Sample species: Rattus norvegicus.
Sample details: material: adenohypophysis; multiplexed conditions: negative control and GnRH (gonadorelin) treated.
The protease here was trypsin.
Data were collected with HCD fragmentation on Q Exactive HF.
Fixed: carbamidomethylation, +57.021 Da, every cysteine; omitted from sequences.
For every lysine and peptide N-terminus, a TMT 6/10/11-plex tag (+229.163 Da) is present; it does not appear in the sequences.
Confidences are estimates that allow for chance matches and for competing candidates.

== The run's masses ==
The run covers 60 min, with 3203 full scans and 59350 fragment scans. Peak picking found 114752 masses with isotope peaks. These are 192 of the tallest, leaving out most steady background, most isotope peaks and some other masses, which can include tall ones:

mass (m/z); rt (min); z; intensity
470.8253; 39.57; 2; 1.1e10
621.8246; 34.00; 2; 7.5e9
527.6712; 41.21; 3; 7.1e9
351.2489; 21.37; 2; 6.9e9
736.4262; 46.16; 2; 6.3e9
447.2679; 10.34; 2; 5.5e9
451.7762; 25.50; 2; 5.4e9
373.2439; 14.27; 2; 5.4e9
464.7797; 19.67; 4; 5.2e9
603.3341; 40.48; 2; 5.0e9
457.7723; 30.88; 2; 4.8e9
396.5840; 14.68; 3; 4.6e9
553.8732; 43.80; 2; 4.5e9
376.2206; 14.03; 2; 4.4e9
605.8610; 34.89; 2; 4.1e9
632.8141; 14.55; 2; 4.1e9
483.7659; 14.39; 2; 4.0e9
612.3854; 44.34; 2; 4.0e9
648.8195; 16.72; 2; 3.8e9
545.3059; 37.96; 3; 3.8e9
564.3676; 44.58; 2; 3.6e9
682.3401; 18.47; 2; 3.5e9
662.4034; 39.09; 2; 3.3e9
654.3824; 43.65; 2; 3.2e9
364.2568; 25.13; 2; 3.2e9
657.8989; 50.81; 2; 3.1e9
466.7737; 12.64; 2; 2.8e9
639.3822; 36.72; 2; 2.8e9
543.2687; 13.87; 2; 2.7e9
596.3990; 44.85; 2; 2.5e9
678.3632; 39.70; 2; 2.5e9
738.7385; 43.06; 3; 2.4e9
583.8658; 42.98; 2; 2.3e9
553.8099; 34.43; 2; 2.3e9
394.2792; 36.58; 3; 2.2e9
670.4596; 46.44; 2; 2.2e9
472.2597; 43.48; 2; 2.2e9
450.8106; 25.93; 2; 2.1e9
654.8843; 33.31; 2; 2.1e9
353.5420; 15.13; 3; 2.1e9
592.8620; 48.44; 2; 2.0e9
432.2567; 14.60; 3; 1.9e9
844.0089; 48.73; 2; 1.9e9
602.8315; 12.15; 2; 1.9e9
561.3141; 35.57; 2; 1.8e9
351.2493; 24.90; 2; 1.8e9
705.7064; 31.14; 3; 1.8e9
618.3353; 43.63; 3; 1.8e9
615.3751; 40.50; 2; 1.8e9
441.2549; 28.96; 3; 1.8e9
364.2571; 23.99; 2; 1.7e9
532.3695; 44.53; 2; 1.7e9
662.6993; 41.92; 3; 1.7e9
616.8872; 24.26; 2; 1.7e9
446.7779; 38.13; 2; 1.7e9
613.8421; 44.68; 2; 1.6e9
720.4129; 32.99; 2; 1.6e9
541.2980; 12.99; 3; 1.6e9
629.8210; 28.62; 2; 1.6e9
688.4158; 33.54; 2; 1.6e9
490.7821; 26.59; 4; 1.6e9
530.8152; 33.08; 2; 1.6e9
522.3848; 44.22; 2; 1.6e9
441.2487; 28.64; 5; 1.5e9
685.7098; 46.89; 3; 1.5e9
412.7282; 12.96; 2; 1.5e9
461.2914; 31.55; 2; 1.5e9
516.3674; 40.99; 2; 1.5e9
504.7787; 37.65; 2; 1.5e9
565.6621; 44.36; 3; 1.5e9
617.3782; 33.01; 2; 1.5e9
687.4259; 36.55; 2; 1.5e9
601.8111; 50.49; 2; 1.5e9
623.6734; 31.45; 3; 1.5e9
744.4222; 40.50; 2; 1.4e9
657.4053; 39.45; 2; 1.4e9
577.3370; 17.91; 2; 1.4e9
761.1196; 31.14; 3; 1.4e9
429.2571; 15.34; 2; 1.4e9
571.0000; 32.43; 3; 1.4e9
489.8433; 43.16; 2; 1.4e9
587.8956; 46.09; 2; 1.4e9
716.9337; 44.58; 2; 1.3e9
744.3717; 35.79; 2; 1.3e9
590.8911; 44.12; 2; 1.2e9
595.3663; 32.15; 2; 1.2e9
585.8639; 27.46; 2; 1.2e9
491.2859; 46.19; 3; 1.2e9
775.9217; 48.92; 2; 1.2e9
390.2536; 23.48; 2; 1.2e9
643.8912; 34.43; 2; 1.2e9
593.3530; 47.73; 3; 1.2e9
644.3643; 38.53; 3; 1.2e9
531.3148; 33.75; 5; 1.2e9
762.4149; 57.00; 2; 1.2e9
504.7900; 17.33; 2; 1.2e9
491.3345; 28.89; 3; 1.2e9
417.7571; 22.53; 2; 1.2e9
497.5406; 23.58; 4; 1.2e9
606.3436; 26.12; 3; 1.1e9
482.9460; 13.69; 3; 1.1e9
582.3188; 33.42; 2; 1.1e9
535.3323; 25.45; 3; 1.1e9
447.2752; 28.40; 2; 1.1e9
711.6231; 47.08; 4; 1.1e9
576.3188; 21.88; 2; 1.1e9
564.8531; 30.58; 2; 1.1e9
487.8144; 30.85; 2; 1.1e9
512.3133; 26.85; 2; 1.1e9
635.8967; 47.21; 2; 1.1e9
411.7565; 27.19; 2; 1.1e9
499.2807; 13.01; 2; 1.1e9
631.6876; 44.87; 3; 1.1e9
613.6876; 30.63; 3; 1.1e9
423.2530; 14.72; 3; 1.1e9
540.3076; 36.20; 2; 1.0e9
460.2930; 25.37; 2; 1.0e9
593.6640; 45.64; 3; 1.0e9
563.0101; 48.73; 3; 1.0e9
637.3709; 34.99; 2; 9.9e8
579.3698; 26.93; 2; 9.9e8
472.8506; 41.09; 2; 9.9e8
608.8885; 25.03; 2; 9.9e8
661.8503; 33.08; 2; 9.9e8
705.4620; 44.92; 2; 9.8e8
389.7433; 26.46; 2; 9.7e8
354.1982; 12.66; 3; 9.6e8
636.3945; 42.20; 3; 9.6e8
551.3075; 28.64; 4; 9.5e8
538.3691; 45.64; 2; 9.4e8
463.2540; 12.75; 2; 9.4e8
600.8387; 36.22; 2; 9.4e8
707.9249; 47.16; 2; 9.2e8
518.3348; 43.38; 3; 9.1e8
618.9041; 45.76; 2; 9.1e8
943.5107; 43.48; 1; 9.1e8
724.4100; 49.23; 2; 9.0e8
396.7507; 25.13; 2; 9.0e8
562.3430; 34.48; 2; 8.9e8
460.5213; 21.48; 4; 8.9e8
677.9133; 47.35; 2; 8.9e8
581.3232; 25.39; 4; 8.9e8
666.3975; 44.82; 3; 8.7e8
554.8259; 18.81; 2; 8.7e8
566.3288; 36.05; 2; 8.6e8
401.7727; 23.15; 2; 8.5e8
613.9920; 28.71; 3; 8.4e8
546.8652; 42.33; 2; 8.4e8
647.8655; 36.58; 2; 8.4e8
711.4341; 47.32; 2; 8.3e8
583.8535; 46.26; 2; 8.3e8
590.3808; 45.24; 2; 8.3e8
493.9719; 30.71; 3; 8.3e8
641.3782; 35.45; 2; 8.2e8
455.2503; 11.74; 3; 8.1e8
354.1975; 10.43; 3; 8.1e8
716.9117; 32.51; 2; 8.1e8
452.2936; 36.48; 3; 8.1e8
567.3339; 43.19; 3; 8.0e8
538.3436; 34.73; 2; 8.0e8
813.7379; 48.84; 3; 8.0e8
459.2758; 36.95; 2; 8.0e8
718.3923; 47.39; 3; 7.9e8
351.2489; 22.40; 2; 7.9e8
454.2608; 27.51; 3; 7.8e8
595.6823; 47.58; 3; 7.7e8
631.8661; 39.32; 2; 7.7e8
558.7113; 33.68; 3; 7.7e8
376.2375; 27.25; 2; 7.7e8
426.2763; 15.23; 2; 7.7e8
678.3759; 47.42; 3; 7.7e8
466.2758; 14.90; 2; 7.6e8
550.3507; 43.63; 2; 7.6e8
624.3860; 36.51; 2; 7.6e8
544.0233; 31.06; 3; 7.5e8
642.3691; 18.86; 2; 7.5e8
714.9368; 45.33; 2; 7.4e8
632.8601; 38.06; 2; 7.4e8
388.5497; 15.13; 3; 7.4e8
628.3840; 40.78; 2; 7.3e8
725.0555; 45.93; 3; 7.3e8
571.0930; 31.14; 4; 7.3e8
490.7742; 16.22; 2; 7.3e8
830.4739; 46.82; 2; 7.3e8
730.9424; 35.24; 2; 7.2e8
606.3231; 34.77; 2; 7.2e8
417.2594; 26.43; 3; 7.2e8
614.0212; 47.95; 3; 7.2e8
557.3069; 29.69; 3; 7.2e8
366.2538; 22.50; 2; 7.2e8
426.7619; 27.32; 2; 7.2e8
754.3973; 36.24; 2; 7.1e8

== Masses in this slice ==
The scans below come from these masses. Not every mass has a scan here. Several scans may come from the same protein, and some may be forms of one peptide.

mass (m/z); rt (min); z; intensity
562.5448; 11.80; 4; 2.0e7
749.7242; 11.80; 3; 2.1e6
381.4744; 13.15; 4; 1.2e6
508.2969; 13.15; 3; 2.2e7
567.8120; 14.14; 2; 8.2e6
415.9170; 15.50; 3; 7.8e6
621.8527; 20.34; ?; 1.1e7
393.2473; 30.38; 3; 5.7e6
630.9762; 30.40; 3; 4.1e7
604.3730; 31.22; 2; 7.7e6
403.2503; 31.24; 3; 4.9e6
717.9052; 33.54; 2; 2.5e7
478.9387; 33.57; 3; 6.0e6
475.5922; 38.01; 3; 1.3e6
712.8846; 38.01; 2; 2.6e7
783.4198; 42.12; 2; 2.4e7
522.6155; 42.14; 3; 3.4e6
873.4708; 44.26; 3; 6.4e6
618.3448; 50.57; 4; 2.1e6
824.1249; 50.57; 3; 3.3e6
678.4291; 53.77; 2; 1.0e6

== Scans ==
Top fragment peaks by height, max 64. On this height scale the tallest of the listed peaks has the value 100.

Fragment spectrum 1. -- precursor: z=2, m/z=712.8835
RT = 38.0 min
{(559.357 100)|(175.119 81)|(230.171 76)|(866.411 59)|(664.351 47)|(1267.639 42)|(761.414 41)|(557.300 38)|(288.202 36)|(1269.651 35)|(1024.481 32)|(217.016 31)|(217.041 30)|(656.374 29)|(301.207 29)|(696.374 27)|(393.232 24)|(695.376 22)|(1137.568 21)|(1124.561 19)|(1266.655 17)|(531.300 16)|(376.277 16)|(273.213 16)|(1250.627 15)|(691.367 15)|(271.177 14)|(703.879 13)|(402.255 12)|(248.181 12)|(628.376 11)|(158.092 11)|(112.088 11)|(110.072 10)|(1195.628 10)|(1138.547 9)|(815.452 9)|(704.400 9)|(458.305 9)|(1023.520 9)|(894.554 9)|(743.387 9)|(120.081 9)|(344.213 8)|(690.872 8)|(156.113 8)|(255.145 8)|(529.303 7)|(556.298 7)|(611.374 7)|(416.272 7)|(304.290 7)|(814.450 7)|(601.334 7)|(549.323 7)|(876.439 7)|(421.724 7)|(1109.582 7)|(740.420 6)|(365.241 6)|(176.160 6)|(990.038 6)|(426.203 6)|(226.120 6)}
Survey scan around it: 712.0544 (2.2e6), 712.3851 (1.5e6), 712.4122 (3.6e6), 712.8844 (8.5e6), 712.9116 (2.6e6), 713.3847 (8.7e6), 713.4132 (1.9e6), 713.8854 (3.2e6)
What each peak is:
y1 +R 175.119
y2 +L 288.202
y4 +GL 458.305
y5 +T 559.357
y7 +SD 761.414
y8 +D 876.439
y9 +F 1023.520
y10 +T 1124.561
b1 +A 301.207
b2 +T 402.255
b3 +F 549.323
b4 +D 664.351
b6 +SD 866.411
b8 +TG 1024.481
b9 +L 1137.568
y1-17 158.092
y2-17 271.177
y6-18 656.374
a1 273.213
p-18(2+) 703.879
immonium R-17 112.088
immonium F 120.081
intact tag 230.171
Proposed peptide: ATFDSDTGLLR [confident, 99%]

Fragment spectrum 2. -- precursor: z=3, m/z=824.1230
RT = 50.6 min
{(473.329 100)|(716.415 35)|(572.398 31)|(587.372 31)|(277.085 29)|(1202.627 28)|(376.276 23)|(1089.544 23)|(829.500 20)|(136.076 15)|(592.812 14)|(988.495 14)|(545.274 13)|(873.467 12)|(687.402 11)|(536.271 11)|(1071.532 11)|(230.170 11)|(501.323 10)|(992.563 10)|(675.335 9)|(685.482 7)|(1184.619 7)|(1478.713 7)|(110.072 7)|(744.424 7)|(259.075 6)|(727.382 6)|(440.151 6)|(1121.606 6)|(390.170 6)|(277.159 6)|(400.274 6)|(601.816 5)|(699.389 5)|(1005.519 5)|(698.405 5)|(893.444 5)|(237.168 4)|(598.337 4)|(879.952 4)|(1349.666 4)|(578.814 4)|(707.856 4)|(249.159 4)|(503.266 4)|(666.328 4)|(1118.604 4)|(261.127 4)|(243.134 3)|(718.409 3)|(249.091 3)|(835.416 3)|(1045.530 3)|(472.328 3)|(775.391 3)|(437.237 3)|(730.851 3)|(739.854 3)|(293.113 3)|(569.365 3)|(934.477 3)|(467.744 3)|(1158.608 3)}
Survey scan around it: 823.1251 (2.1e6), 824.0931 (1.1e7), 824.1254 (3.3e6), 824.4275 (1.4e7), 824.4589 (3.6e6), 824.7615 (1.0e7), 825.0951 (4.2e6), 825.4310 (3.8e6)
What each peak is:
y1 +K 376.276
y3 +PV 572.398
y4 +L 685.482
b3 +ESG 503.266
b6 +AFN 835.416
b7 +V 934.477
b8 +A 1005.519
b9 +L 1118.604
b15(2+) 893.444
b8-17 988.495
immonium H 110.072
intact tag 230.170
Proposed peptide: ESGAFNVALCELAGHLPVK [tentative, 55%] / ESGAFNVALCELAGHLVPK [doubtful, 30%]
Probable second peptide in the scan: GITWGEDTLM(+15.99)EYLENPK [z=3] - b2 400.274, y2 473.329, b3 501.323, y3 587.372, b4 687.402, y4 716.415, b5 744.424, y5 829.500, b6 873.467, y6 992.563, b8 1089.544, y7 1121.606, b9 1202.627, b10 1349.666, b11 1478.713

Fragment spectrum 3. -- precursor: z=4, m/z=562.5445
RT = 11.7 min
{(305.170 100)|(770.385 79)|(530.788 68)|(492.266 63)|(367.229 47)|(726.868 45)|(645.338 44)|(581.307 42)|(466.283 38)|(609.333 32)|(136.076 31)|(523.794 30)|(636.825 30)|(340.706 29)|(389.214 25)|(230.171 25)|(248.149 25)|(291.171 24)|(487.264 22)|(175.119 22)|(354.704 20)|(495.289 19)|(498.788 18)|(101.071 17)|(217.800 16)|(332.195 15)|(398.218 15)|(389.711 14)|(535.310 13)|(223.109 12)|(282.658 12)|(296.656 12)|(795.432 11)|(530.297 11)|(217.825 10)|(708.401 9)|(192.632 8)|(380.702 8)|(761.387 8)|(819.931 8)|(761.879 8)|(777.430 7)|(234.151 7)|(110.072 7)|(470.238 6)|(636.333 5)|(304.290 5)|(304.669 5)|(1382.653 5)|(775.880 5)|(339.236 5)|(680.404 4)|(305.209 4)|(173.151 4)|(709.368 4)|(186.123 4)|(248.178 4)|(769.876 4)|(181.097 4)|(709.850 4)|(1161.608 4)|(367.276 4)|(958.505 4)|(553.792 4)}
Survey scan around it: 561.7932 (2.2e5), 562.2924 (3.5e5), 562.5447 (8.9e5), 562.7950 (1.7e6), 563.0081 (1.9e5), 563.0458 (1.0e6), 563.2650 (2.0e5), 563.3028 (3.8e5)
What each peak is:
y1 +R 175.119
y4 +PSQ 487.264
y6(2+) +SK 466.283
y7(2+) +D 523.794
y8 +D 1161.608
y8(2+) 581.307
y9(2+) +Q 645.338
y10(2+) +Y 726.868
y11(2+) +S 770.385
b1 +H 367.229
b2 +Q 495.289
b2(2+) 248.149
b3 +N 609.333
b3(2+) 305.170
b4 +V 708.401
b4(2+) 354.704
b5 +S 795.432
b5(2+) 398.218
b6 +Y 958.505
y4-17 470.238
y9-18(2+) 636.333
y9-17(2+) 636.825
y11-18(2+) 761.387
y11-17(2+) 761.879
b3-17(2+) 296.656
b5-18 777.430
b5-18(2+) 389.214
b5-17(2+) 389.711
a1 339.236
a4 680.404
immonium Q 101.071
immonium H 110.072
immonium Y 136.076
intact tag 230.171
Proposed peptide: HQNVSYQDDSKPSQR [confident, 99%]

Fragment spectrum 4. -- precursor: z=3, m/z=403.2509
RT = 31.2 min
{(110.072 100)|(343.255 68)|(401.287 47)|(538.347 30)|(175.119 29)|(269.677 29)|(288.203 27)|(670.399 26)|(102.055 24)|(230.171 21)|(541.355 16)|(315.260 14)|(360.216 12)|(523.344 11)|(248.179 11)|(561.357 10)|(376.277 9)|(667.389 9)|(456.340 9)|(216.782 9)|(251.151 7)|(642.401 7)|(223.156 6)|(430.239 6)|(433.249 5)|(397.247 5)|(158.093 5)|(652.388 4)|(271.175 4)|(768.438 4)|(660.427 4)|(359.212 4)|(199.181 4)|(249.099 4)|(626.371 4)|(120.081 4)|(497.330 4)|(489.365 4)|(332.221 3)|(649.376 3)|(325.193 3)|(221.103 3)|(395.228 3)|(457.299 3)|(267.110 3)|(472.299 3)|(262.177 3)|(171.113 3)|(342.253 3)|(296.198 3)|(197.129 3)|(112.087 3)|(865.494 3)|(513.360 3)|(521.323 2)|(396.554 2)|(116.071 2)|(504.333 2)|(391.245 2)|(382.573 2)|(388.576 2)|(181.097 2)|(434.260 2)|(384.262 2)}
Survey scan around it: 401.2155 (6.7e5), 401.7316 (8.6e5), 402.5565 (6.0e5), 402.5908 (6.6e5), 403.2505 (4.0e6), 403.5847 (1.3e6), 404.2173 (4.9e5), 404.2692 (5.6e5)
What each peak is:
y1 +R 175.119
y2 +L 288.203
y3 +L 401.287
y4 +H 538.347
y4(2+) 269.677
y5 +E 667.389
y6 +T 768.438
y7 +P 865.494
y7(2+) 433.249
b1 +I 343.255
b3 +PT 541.355
b4 +E 670.399
y1-17 158.093
y2-17 271.175
y3-17 384.262
y4-17 521.323
y5-18 649.376
y5-18(2+) 325.193
b3-18 523.344
b4-18 652.388
b5-18(2+) 395.228
a1 315.260
a3 513.360
a4 642.401
p-18(3+) 397.247
HL-28 internal 223.156
EH-18 internal 249.099
HL internal 251.151
EH internal 267.110
immonium E 102.055
immonium H 110.072
immonium R-17 112.087
intact tag 230.171
Proposed peptide: IPTEHLLR [confident, 99%]

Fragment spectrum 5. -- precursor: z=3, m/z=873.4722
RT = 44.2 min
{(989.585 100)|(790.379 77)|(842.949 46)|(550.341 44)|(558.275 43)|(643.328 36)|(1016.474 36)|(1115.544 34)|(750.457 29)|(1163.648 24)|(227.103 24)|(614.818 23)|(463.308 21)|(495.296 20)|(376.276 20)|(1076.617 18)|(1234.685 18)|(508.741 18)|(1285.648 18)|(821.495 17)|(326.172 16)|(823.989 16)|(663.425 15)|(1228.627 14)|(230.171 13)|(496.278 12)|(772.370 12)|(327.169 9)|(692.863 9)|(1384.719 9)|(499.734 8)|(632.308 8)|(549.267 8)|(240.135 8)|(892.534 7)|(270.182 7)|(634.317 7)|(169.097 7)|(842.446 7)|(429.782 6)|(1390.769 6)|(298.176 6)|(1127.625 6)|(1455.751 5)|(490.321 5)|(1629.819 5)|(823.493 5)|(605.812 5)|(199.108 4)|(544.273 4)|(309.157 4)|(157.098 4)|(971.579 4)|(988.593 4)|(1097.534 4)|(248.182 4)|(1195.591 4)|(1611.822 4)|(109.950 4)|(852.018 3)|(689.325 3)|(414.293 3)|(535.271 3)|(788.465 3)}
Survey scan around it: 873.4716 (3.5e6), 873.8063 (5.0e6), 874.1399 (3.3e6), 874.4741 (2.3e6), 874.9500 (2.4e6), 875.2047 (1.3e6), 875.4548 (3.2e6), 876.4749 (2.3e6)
What each peak is:
y1 +K 376.276
y2 +S 463.308
y3 +S 550.341
y4 +L 663.425
y5 +S 750.457
y6 +A 821.495
y7 +A 892.534
y8 +P 989.585
y8(2+) 495.296
y9 +S 1076.617
y10 +S 1163.648
y11 +A 1234.685
y13 +GV 1390.769
b4 632.308
b5 +G 689.325
b6 +T 790.379
b8 +PE 1016.474
b9 +V 1115.544
b10 +L 1228.627
b11 +G 1285.648
b12 +V 1384.719
b13 +A 1455.751
b15 +SS 1629.819
y8-18 971.579
b6-18 772.370
b9-18 1097.534
b15-18 1611.822
GV internal 157.098
PA internal 169.097
TP internal 199.108
PE internal 227.103
PAA internal 240.135
VLG internal 270.182
PEV internal 326.172
SPAA internal 327.169
PEVLG internal 496.278
intact tag 230.171
Proposed peptide: SEGEGTPEVLGVASSPAASLSSK [confident, 99%]

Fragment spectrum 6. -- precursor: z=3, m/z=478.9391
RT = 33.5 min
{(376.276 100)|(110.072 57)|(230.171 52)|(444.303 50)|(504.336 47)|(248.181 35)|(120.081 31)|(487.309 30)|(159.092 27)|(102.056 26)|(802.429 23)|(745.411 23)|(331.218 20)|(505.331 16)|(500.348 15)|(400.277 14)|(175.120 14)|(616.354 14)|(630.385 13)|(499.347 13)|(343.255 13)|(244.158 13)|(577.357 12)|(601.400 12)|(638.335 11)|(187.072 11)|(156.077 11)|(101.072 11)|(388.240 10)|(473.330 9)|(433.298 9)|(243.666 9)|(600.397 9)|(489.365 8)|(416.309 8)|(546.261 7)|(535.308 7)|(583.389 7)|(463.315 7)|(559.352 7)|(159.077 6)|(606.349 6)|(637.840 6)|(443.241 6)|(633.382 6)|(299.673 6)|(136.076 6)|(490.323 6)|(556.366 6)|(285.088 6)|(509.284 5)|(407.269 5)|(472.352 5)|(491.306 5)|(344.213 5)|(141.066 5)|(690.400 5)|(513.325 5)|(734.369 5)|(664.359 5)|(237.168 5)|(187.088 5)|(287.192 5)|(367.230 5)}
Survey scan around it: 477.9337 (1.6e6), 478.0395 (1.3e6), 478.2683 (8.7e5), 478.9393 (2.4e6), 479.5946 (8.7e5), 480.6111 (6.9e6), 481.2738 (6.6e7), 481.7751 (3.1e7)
What each peak is:
y1 +K 376.276
y2 +Q 504.336
y3 +E 633.382
y4 +G 690.400
b1 +T 331.218
b2 +I 444.303
b3 +W 630.385
b4 +D 745.411
b5 +G 802.429
y2-17 487.309
y2-17(2+) 244.158
y3-17 616.354
a2 416.309
GE-28 internal 159.077
GE internal 187.072
immonium Q 101.072
immonium E 102.056
immonium W 159.092
intact tag 230.171
Proposed peptide: TIWDGEQK [confident, 99%]

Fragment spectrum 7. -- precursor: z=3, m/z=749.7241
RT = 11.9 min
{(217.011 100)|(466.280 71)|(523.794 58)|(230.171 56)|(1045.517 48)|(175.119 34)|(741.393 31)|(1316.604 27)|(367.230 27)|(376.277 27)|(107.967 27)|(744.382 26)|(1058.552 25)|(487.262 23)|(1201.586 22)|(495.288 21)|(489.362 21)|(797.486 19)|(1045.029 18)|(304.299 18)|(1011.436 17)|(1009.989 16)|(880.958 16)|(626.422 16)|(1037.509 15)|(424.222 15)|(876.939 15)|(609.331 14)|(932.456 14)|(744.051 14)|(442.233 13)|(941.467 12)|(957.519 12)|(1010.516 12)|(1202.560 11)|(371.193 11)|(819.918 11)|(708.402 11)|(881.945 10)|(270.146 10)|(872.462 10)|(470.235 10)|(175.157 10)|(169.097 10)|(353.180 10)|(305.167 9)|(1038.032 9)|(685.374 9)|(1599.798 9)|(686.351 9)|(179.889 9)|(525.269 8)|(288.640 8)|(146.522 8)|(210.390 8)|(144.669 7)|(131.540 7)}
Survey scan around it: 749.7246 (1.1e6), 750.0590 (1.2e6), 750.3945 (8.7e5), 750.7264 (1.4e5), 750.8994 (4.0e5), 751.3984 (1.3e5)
The same neutral mass as scan 3, at another charge and at about the same time. Shared peaks include that scan's b2, b3, b3(2+), b4, y1, y4, y6(2+) and y7(2+).
What each peak is:
y1 +R 175.119
y4 +PSQ 487.262
y6(2+) +SK 466.280
y7(2+) +D 523.794
y12(2+) 819.918
y13(2+) +N 876.939
b1 +H 367.230
b2 +Q 495.288
b3 +N 609.331
b3(2+) 305.167
b4 +V 708.402
b8 1201.586
b9 +D 1316.604
b11(2+) +SK 880.958
y4-17 470.235
y14-17(2+) 932.456
b6-17 941.467
p-17(3+) 744.051
intact tag 230.171
p-17(3+) 13C 744.382
Proposed peptide: HQNVSYQDDSKPSQR [confident, 99%]

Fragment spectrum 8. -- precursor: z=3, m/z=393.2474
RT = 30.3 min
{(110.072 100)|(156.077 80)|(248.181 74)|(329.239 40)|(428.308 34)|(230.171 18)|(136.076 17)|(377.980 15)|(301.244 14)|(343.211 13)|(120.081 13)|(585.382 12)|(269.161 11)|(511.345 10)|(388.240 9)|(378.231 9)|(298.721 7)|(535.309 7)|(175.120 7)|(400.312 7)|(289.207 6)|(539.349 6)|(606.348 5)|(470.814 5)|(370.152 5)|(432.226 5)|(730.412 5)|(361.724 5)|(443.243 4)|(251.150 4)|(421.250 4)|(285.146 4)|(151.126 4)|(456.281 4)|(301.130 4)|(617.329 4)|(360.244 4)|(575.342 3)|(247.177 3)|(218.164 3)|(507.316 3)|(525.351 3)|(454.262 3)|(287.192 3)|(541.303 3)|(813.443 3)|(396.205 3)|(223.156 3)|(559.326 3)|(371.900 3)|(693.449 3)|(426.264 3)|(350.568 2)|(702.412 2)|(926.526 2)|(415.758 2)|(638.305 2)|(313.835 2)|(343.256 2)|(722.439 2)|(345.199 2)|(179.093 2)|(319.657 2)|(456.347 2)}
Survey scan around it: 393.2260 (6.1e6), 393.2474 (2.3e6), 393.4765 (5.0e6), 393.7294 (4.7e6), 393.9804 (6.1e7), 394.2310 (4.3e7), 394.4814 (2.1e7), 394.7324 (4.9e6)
What each peak is:
y1 +R 175.120
y3 +PA 343.211
b1 +I 343.256
b3 +LE 585.382
b4 +H 722.439
b4(2+) 361.724
immonium H 110.072
intact tag 230.171
Proposed peptide: ILEHLPAR [fairly confident, 95%]

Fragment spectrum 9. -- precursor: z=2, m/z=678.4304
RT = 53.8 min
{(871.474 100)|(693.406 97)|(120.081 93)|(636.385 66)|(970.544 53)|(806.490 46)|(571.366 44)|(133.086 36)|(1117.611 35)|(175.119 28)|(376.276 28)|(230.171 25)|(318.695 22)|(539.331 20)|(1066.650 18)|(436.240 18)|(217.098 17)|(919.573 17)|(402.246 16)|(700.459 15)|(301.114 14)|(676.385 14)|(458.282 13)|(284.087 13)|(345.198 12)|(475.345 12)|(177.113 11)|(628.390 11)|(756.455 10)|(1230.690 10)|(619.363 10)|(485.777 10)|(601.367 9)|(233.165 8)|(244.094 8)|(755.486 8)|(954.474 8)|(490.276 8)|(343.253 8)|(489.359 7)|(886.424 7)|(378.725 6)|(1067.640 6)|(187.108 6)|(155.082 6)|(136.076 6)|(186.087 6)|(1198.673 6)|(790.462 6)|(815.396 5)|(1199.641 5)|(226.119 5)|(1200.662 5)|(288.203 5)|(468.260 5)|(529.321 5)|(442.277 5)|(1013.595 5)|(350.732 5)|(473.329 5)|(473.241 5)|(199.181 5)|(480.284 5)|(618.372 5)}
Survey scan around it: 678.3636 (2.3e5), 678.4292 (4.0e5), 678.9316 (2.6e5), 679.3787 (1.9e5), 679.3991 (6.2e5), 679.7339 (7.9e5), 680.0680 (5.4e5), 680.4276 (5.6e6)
What each peak is:
y1 +R 175.119
y5 601.367
y9 1013.595
b1 +L 343.253
b5 755.486
intact tag 230.171
Proposed peptide: LLALDALLER [tentative, 55%] / none of these [tentative, 45%]
Probable second peptide in the scan: DLLGQDVFLIGPPGPLR [z=3] - y2 288.203, y4 442.277, b2 458.282, y5 539.331, b3 571.366, b4 628.390, y6 636.385, y7 693.406, y8 806.490, b6 871.474, y9 919.573, b7 970.544, b8 1117.611, b9 1230.690

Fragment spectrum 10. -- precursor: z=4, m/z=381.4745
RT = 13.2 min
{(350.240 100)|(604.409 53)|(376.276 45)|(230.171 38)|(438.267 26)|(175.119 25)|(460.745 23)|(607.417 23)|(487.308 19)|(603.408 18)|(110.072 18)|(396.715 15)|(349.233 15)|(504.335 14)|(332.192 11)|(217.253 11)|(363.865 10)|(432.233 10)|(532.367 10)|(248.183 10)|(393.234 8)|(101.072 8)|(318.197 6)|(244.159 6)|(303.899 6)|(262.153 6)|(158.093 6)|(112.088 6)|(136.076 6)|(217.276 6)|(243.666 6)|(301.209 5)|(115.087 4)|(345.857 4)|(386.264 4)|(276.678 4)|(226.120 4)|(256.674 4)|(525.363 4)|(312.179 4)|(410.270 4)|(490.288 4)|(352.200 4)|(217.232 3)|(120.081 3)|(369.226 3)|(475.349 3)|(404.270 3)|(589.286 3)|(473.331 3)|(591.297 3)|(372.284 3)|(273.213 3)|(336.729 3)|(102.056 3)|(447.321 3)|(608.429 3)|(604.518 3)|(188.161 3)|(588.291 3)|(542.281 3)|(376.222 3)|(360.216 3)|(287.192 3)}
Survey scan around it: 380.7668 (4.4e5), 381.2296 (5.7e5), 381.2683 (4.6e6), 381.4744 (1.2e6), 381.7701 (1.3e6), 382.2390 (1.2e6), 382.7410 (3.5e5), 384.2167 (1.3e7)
What each peak is:
y1 +K 376.276
y2 +Q 504.335
y3 +V 603.408
b1 +A 301.209
b2 +H 438.267
b4(2+) +PQ 332.192
b5(2+) +E 396.715
b6(2+) +A 432.233
b7(2+) +G 460.745
y2-17 487.308
y2-17(2+) 244.159
a1 273.213
a2 410.270
immonium Q 101.072
immonium E 102.056
immonium H 110.072
intact tag 230.171
Proposed peptide: AHPQEAGVQK [confident, 99%]

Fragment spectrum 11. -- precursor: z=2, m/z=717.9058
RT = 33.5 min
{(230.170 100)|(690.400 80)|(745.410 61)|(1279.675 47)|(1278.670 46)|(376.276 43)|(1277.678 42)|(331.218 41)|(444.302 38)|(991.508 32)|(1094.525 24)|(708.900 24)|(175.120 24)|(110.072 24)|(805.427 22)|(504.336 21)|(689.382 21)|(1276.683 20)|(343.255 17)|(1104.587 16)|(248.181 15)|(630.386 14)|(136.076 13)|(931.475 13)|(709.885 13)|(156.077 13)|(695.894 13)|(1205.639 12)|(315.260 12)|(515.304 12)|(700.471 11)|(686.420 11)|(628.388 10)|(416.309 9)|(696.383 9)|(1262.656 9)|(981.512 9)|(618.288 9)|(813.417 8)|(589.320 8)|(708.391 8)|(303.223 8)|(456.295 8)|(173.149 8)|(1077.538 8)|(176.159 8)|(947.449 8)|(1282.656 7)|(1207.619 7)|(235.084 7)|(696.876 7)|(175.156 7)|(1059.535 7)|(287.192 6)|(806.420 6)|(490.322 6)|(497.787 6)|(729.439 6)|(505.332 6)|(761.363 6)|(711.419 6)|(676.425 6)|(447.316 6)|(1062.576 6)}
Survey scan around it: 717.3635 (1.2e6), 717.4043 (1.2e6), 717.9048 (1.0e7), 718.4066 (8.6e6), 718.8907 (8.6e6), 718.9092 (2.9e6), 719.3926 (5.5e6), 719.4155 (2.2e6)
Same neutral mass as scan 6, at another charge and at about the same time. Shared peaks include that scan's b1, b2, b3, b4, y1, y2 and y4.
What each peak is:
y1 +K 376.276
y2 +Q 504.336
y4 +GE 690.400
y5 +D 805.427
y6 +W 991.508
y7 +I 1104.587
b1 +T 331.218
b2 +I 444.302
b3 +W 630.386
b4 +D 745.410
b6 +GE 931.475
b7 +Q 1059.535
a1 303.223
a2 416.309
p-18(2+) 708.900
intact tag 230.170
Proposed peptide: TIWDGEQK [confident, 99%]

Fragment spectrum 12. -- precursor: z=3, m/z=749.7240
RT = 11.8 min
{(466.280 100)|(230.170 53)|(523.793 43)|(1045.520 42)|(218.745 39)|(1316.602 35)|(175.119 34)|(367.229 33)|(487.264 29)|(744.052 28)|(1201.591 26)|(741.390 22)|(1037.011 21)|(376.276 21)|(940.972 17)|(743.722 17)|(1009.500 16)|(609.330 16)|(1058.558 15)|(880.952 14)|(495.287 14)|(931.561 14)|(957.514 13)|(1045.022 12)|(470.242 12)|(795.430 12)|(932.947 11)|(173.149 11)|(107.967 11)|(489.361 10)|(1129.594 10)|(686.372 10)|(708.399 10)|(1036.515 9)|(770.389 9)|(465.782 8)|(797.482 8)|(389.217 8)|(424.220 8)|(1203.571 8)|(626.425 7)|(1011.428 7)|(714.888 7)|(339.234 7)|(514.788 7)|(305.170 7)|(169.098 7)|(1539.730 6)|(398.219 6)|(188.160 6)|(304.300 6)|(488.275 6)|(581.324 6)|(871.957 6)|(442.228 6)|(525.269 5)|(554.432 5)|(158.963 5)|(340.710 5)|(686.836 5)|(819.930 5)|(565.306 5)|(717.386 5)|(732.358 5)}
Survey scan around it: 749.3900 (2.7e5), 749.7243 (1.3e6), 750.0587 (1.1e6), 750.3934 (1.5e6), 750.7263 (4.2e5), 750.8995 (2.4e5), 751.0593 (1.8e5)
Same precursor as scan 7 and at about the same time. The peaks in common include scan 7's b8, b9, b11(2+), y1, y4, y6(2+), y7(2+) and y12(2+).
What each peak is:
y1 +R 175.119
y4 +PSQ 487.264
y6 +SK 931.561
y6(2+) 466.280
y7(2+) +D 523.793
y11(2+) 770.389
y12(2+) +V 819.930
y14(2+) +QN 940.972
b1 +H 367.229
b2 +Q 495.287
b3 +N 609.330
b3(2+) 305.170
b4 +V 708.399
b5 +S 795.430
b5(2+) 398.219
b8 +YQD 1201.591
b9 +D 1316.602
b11(2+) +SK 880.952
b14(2+) +PSQ 1037.011
y4-17 470.242
y7-18(2+) 514.788
b5-18(2+) 389.217
b11-18(2+) 871.957
a1 339.234
p-18(3+) 743.722
p-17(3+) 744.052
intact tag 230.170
Proposed peptide: HQNVSYQDDSKPSQR [confident, 99%]

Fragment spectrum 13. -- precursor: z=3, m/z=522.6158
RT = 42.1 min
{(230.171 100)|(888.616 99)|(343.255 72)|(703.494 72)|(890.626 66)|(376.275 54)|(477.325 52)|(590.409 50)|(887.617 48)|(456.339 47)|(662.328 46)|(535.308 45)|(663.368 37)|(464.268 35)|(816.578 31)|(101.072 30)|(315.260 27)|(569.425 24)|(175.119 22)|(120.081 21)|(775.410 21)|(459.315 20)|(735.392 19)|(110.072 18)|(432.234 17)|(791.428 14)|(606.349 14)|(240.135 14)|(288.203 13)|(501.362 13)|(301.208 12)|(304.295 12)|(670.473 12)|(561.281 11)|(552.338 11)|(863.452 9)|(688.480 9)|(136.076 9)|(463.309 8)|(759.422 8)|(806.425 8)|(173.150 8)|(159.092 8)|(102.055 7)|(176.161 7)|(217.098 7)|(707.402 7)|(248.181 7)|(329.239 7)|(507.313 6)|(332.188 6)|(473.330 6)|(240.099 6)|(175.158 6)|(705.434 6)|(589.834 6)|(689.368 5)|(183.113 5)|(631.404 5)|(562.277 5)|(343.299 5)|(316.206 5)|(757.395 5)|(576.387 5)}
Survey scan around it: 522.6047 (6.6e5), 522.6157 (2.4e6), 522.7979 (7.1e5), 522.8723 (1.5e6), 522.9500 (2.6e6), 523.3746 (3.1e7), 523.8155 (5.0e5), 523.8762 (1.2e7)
What each peak is:
y1 +R 175.119
y3 +WA 432.234
y4 +E 561.281
y5 +T 662.328
y6 +L 775.410
b1 +A 301.208
b2 +Y 464.268
b3 +A 535.308
b4 +Q 663.368
b5 +Q 791.428
y6-18 757.395
a3 507.313
immonium Q 101.072
immonium E 102.055
immonium Y 136.076
immonium W 159.092
intact tag 230.171
Proposed peptide: AYAQQLTEWAR [confident, 99%]

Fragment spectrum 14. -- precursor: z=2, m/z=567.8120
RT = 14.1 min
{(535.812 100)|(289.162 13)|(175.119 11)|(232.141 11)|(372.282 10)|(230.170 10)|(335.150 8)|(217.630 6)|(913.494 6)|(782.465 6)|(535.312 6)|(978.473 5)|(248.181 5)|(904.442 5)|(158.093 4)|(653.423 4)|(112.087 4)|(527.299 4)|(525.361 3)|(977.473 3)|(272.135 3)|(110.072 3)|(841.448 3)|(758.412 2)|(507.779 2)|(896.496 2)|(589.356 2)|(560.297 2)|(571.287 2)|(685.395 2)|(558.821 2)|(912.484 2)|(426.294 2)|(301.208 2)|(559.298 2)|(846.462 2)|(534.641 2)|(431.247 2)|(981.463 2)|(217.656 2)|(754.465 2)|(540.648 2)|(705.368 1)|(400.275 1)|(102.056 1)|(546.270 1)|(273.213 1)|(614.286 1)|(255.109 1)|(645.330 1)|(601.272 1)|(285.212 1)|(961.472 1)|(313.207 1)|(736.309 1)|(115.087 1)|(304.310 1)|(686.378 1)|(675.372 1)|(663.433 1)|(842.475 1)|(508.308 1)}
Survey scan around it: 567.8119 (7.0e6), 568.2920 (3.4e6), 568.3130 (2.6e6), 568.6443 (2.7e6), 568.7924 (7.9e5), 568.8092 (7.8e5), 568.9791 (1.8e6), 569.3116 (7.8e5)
What each peak is:
y1 +R 175.119
y2 +N 289.162
y4 +QE 546.270
y5 +V 645.330
y6 +I 758.412
b3 +M(+15.99)IV 589.356
b5 +QE 846.462
y1-17 158.093
y2-17 272.135
b2-64 426.294
b3-64 525.361
b4-64 653.423
b5-64 782.465
p-64(2+) 535.812
p-17(2+) 559.298
immonium E 102.056
immonium R-17 112.087
intact tag 230.170
Proposed peptide: M(+15.99)IVQENR [fairly confident, 90%]

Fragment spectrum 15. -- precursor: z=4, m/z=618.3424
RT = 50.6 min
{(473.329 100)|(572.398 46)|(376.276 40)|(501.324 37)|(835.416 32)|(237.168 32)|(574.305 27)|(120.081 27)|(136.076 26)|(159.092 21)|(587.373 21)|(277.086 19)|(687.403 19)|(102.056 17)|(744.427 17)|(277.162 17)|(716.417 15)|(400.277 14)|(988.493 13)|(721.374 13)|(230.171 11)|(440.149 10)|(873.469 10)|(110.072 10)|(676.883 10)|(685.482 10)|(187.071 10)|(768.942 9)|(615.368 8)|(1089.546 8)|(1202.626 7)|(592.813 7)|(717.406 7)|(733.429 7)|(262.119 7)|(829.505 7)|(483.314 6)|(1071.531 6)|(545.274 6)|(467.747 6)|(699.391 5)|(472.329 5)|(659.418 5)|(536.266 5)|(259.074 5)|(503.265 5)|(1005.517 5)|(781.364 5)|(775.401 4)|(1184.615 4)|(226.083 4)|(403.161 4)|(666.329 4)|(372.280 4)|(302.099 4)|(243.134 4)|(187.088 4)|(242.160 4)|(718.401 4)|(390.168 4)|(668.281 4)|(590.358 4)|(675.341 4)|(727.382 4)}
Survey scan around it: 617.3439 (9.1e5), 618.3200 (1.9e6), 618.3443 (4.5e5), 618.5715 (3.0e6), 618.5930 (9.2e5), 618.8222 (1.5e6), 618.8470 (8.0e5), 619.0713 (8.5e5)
What each peak is:
y1 +K 376.276
y3 +PV 572.398
y4 +L 685.482
y10(2+) 676.883
y11(2+) +L 733.429
y12(2+) +A 768.942
b3 +ESG 503.265
b4 +A 574.305
b5 +F 721.374
b6 +N 835.416
b8 +VA 1005.517
b8-17 988.493
immonium E 102.056
immonium H 110.072
immonium F 120.081
intact tag 230.171
Proposed peptide: ESGAFNVALCELAGHLPVK [fairly confident, 90%] / ESGAFNVALCELAGHLVPK [doubtful, 10%]
Probable second peptide in the scan: GITWGEDTLM(+15.99)EYLENPK [z=4] - b2 400.277, y2 473.329, b3 501.324, y3 587.373, b4 687.403, y4 716.417, b5 744.427, y5 829.505, b6 873.469, b8 1089.546, b9 1202.626

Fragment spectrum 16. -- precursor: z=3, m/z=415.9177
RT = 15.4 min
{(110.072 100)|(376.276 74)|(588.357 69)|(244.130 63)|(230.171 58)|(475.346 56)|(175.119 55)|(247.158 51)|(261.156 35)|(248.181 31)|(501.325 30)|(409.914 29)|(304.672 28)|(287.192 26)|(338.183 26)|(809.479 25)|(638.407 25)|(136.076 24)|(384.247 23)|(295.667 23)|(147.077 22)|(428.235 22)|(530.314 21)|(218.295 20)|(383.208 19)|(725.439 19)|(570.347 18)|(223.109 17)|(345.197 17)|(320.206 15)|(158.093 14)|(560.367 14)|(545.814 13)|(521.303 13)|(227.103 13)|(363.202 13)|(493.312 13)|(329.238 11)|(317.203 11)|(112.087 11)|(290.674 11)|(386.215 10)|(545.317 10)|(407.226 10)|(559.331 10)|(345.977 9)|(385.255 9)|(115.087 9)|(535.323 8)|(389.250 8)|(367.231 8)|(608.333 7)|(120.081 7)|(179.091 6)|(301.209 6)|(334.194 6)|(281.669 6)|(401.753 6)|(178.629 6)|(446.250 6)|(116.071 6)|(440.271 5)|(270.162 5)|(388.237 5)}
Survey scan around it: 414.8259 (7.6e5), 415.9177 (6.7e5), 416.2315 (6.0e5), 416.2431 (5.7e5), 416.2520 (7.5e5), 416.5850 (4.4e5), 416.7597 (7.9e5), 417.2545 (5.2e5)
What each peak is:
y1 +K 376.276
y2 +V 475.346
y3 +Y 638.407
y4 +S 725.439
b1 +G 287.192
b2 +P 384.247
b3 +H 521.303
b3(2+) 261.156
b4 +S 608.333
b4(2+) 304.672
b4-18(2+) 295.667
a3 493.312
p-18(3+) 409.914
immonium H 110.072
immonium Y 136.076
intact tag 230.171
Proposed peptide: GPHSYVK [confident, 99%]

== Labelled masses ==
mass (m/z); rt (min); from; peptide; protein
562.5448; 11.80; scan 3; HQNVSYQDDSKPSQR; Aasdhppt
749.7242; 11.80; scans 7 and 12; HQNVSYQDDSKPSQR; Aasdhppt
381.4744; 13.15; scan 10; AHPQEAGVQK; Armc6
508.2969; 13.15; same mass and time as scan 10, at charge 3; AHPQEAGVQK; Armc6
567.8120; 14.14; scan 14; M(+15.99)IVQENR; Armc6
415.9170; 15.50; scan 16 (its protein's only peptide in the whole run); GPHSYVK; Sc5d (rests on one peptide)
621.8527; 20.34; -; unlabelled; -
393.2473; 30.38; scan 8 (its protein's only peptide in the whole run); ILEHLPAR; Pnpla2 (rests on one peptide)
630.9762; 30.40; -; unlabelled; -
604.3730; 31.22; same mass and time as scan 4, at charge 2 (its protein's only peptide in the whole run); IPTEHLLR; Lztr1 (rests on one peptide)
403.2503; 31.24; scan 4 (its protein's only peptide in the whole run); IPTEHLLR; Lztr1 (rests on one peptide)
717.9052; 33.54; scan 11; TIWDGEQK; Six6
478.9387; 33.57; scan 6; TIWDGEQK; Six6
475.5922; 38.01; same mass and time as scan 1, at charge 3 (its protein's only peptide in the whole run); ATFDSDTGLLR; Man2b1 (rests on one peptide)
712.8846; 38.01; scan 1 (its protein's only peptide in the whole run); ATFDSDTGLLR; Man2b1 (rests on one peptide)
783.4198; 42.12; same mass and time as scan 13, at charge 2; AYAQQLTEWAR; Pacsin2
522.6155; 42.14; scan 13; AYAQQLTEWAR; Pacsin2
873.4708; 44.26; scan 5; SEGEGTPEVLGVASSPAASLSSK; Six6
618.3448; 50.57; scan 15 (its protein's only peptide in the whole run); ESGAFNVALCELAGHLPVK; Gdpgp1 (rests on one peptide)
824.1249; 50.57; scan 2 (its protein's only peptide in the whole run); ESGAFNVALCELAGHLPVK (uncertain); Gdpgp1, if the peptide is right (rests on one peptide)
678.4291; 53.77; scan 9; LLALDALLER (uncertain); Thada, if the peptide is right

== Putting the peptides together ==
- Scans 5, 6 and 11: 2 peptides of SIX homeobox 6 (Six6, D3ZCC7). These scans cover residues 124-131 and 207-229 of its 246 residues.
- Scans 10 and 14: 2 peptides of Armadillo repeat-containing protein 6 (Armc6, A0A9K3Y7P0). These scans cover residues 243-249 and 390-399 of its 468 residues.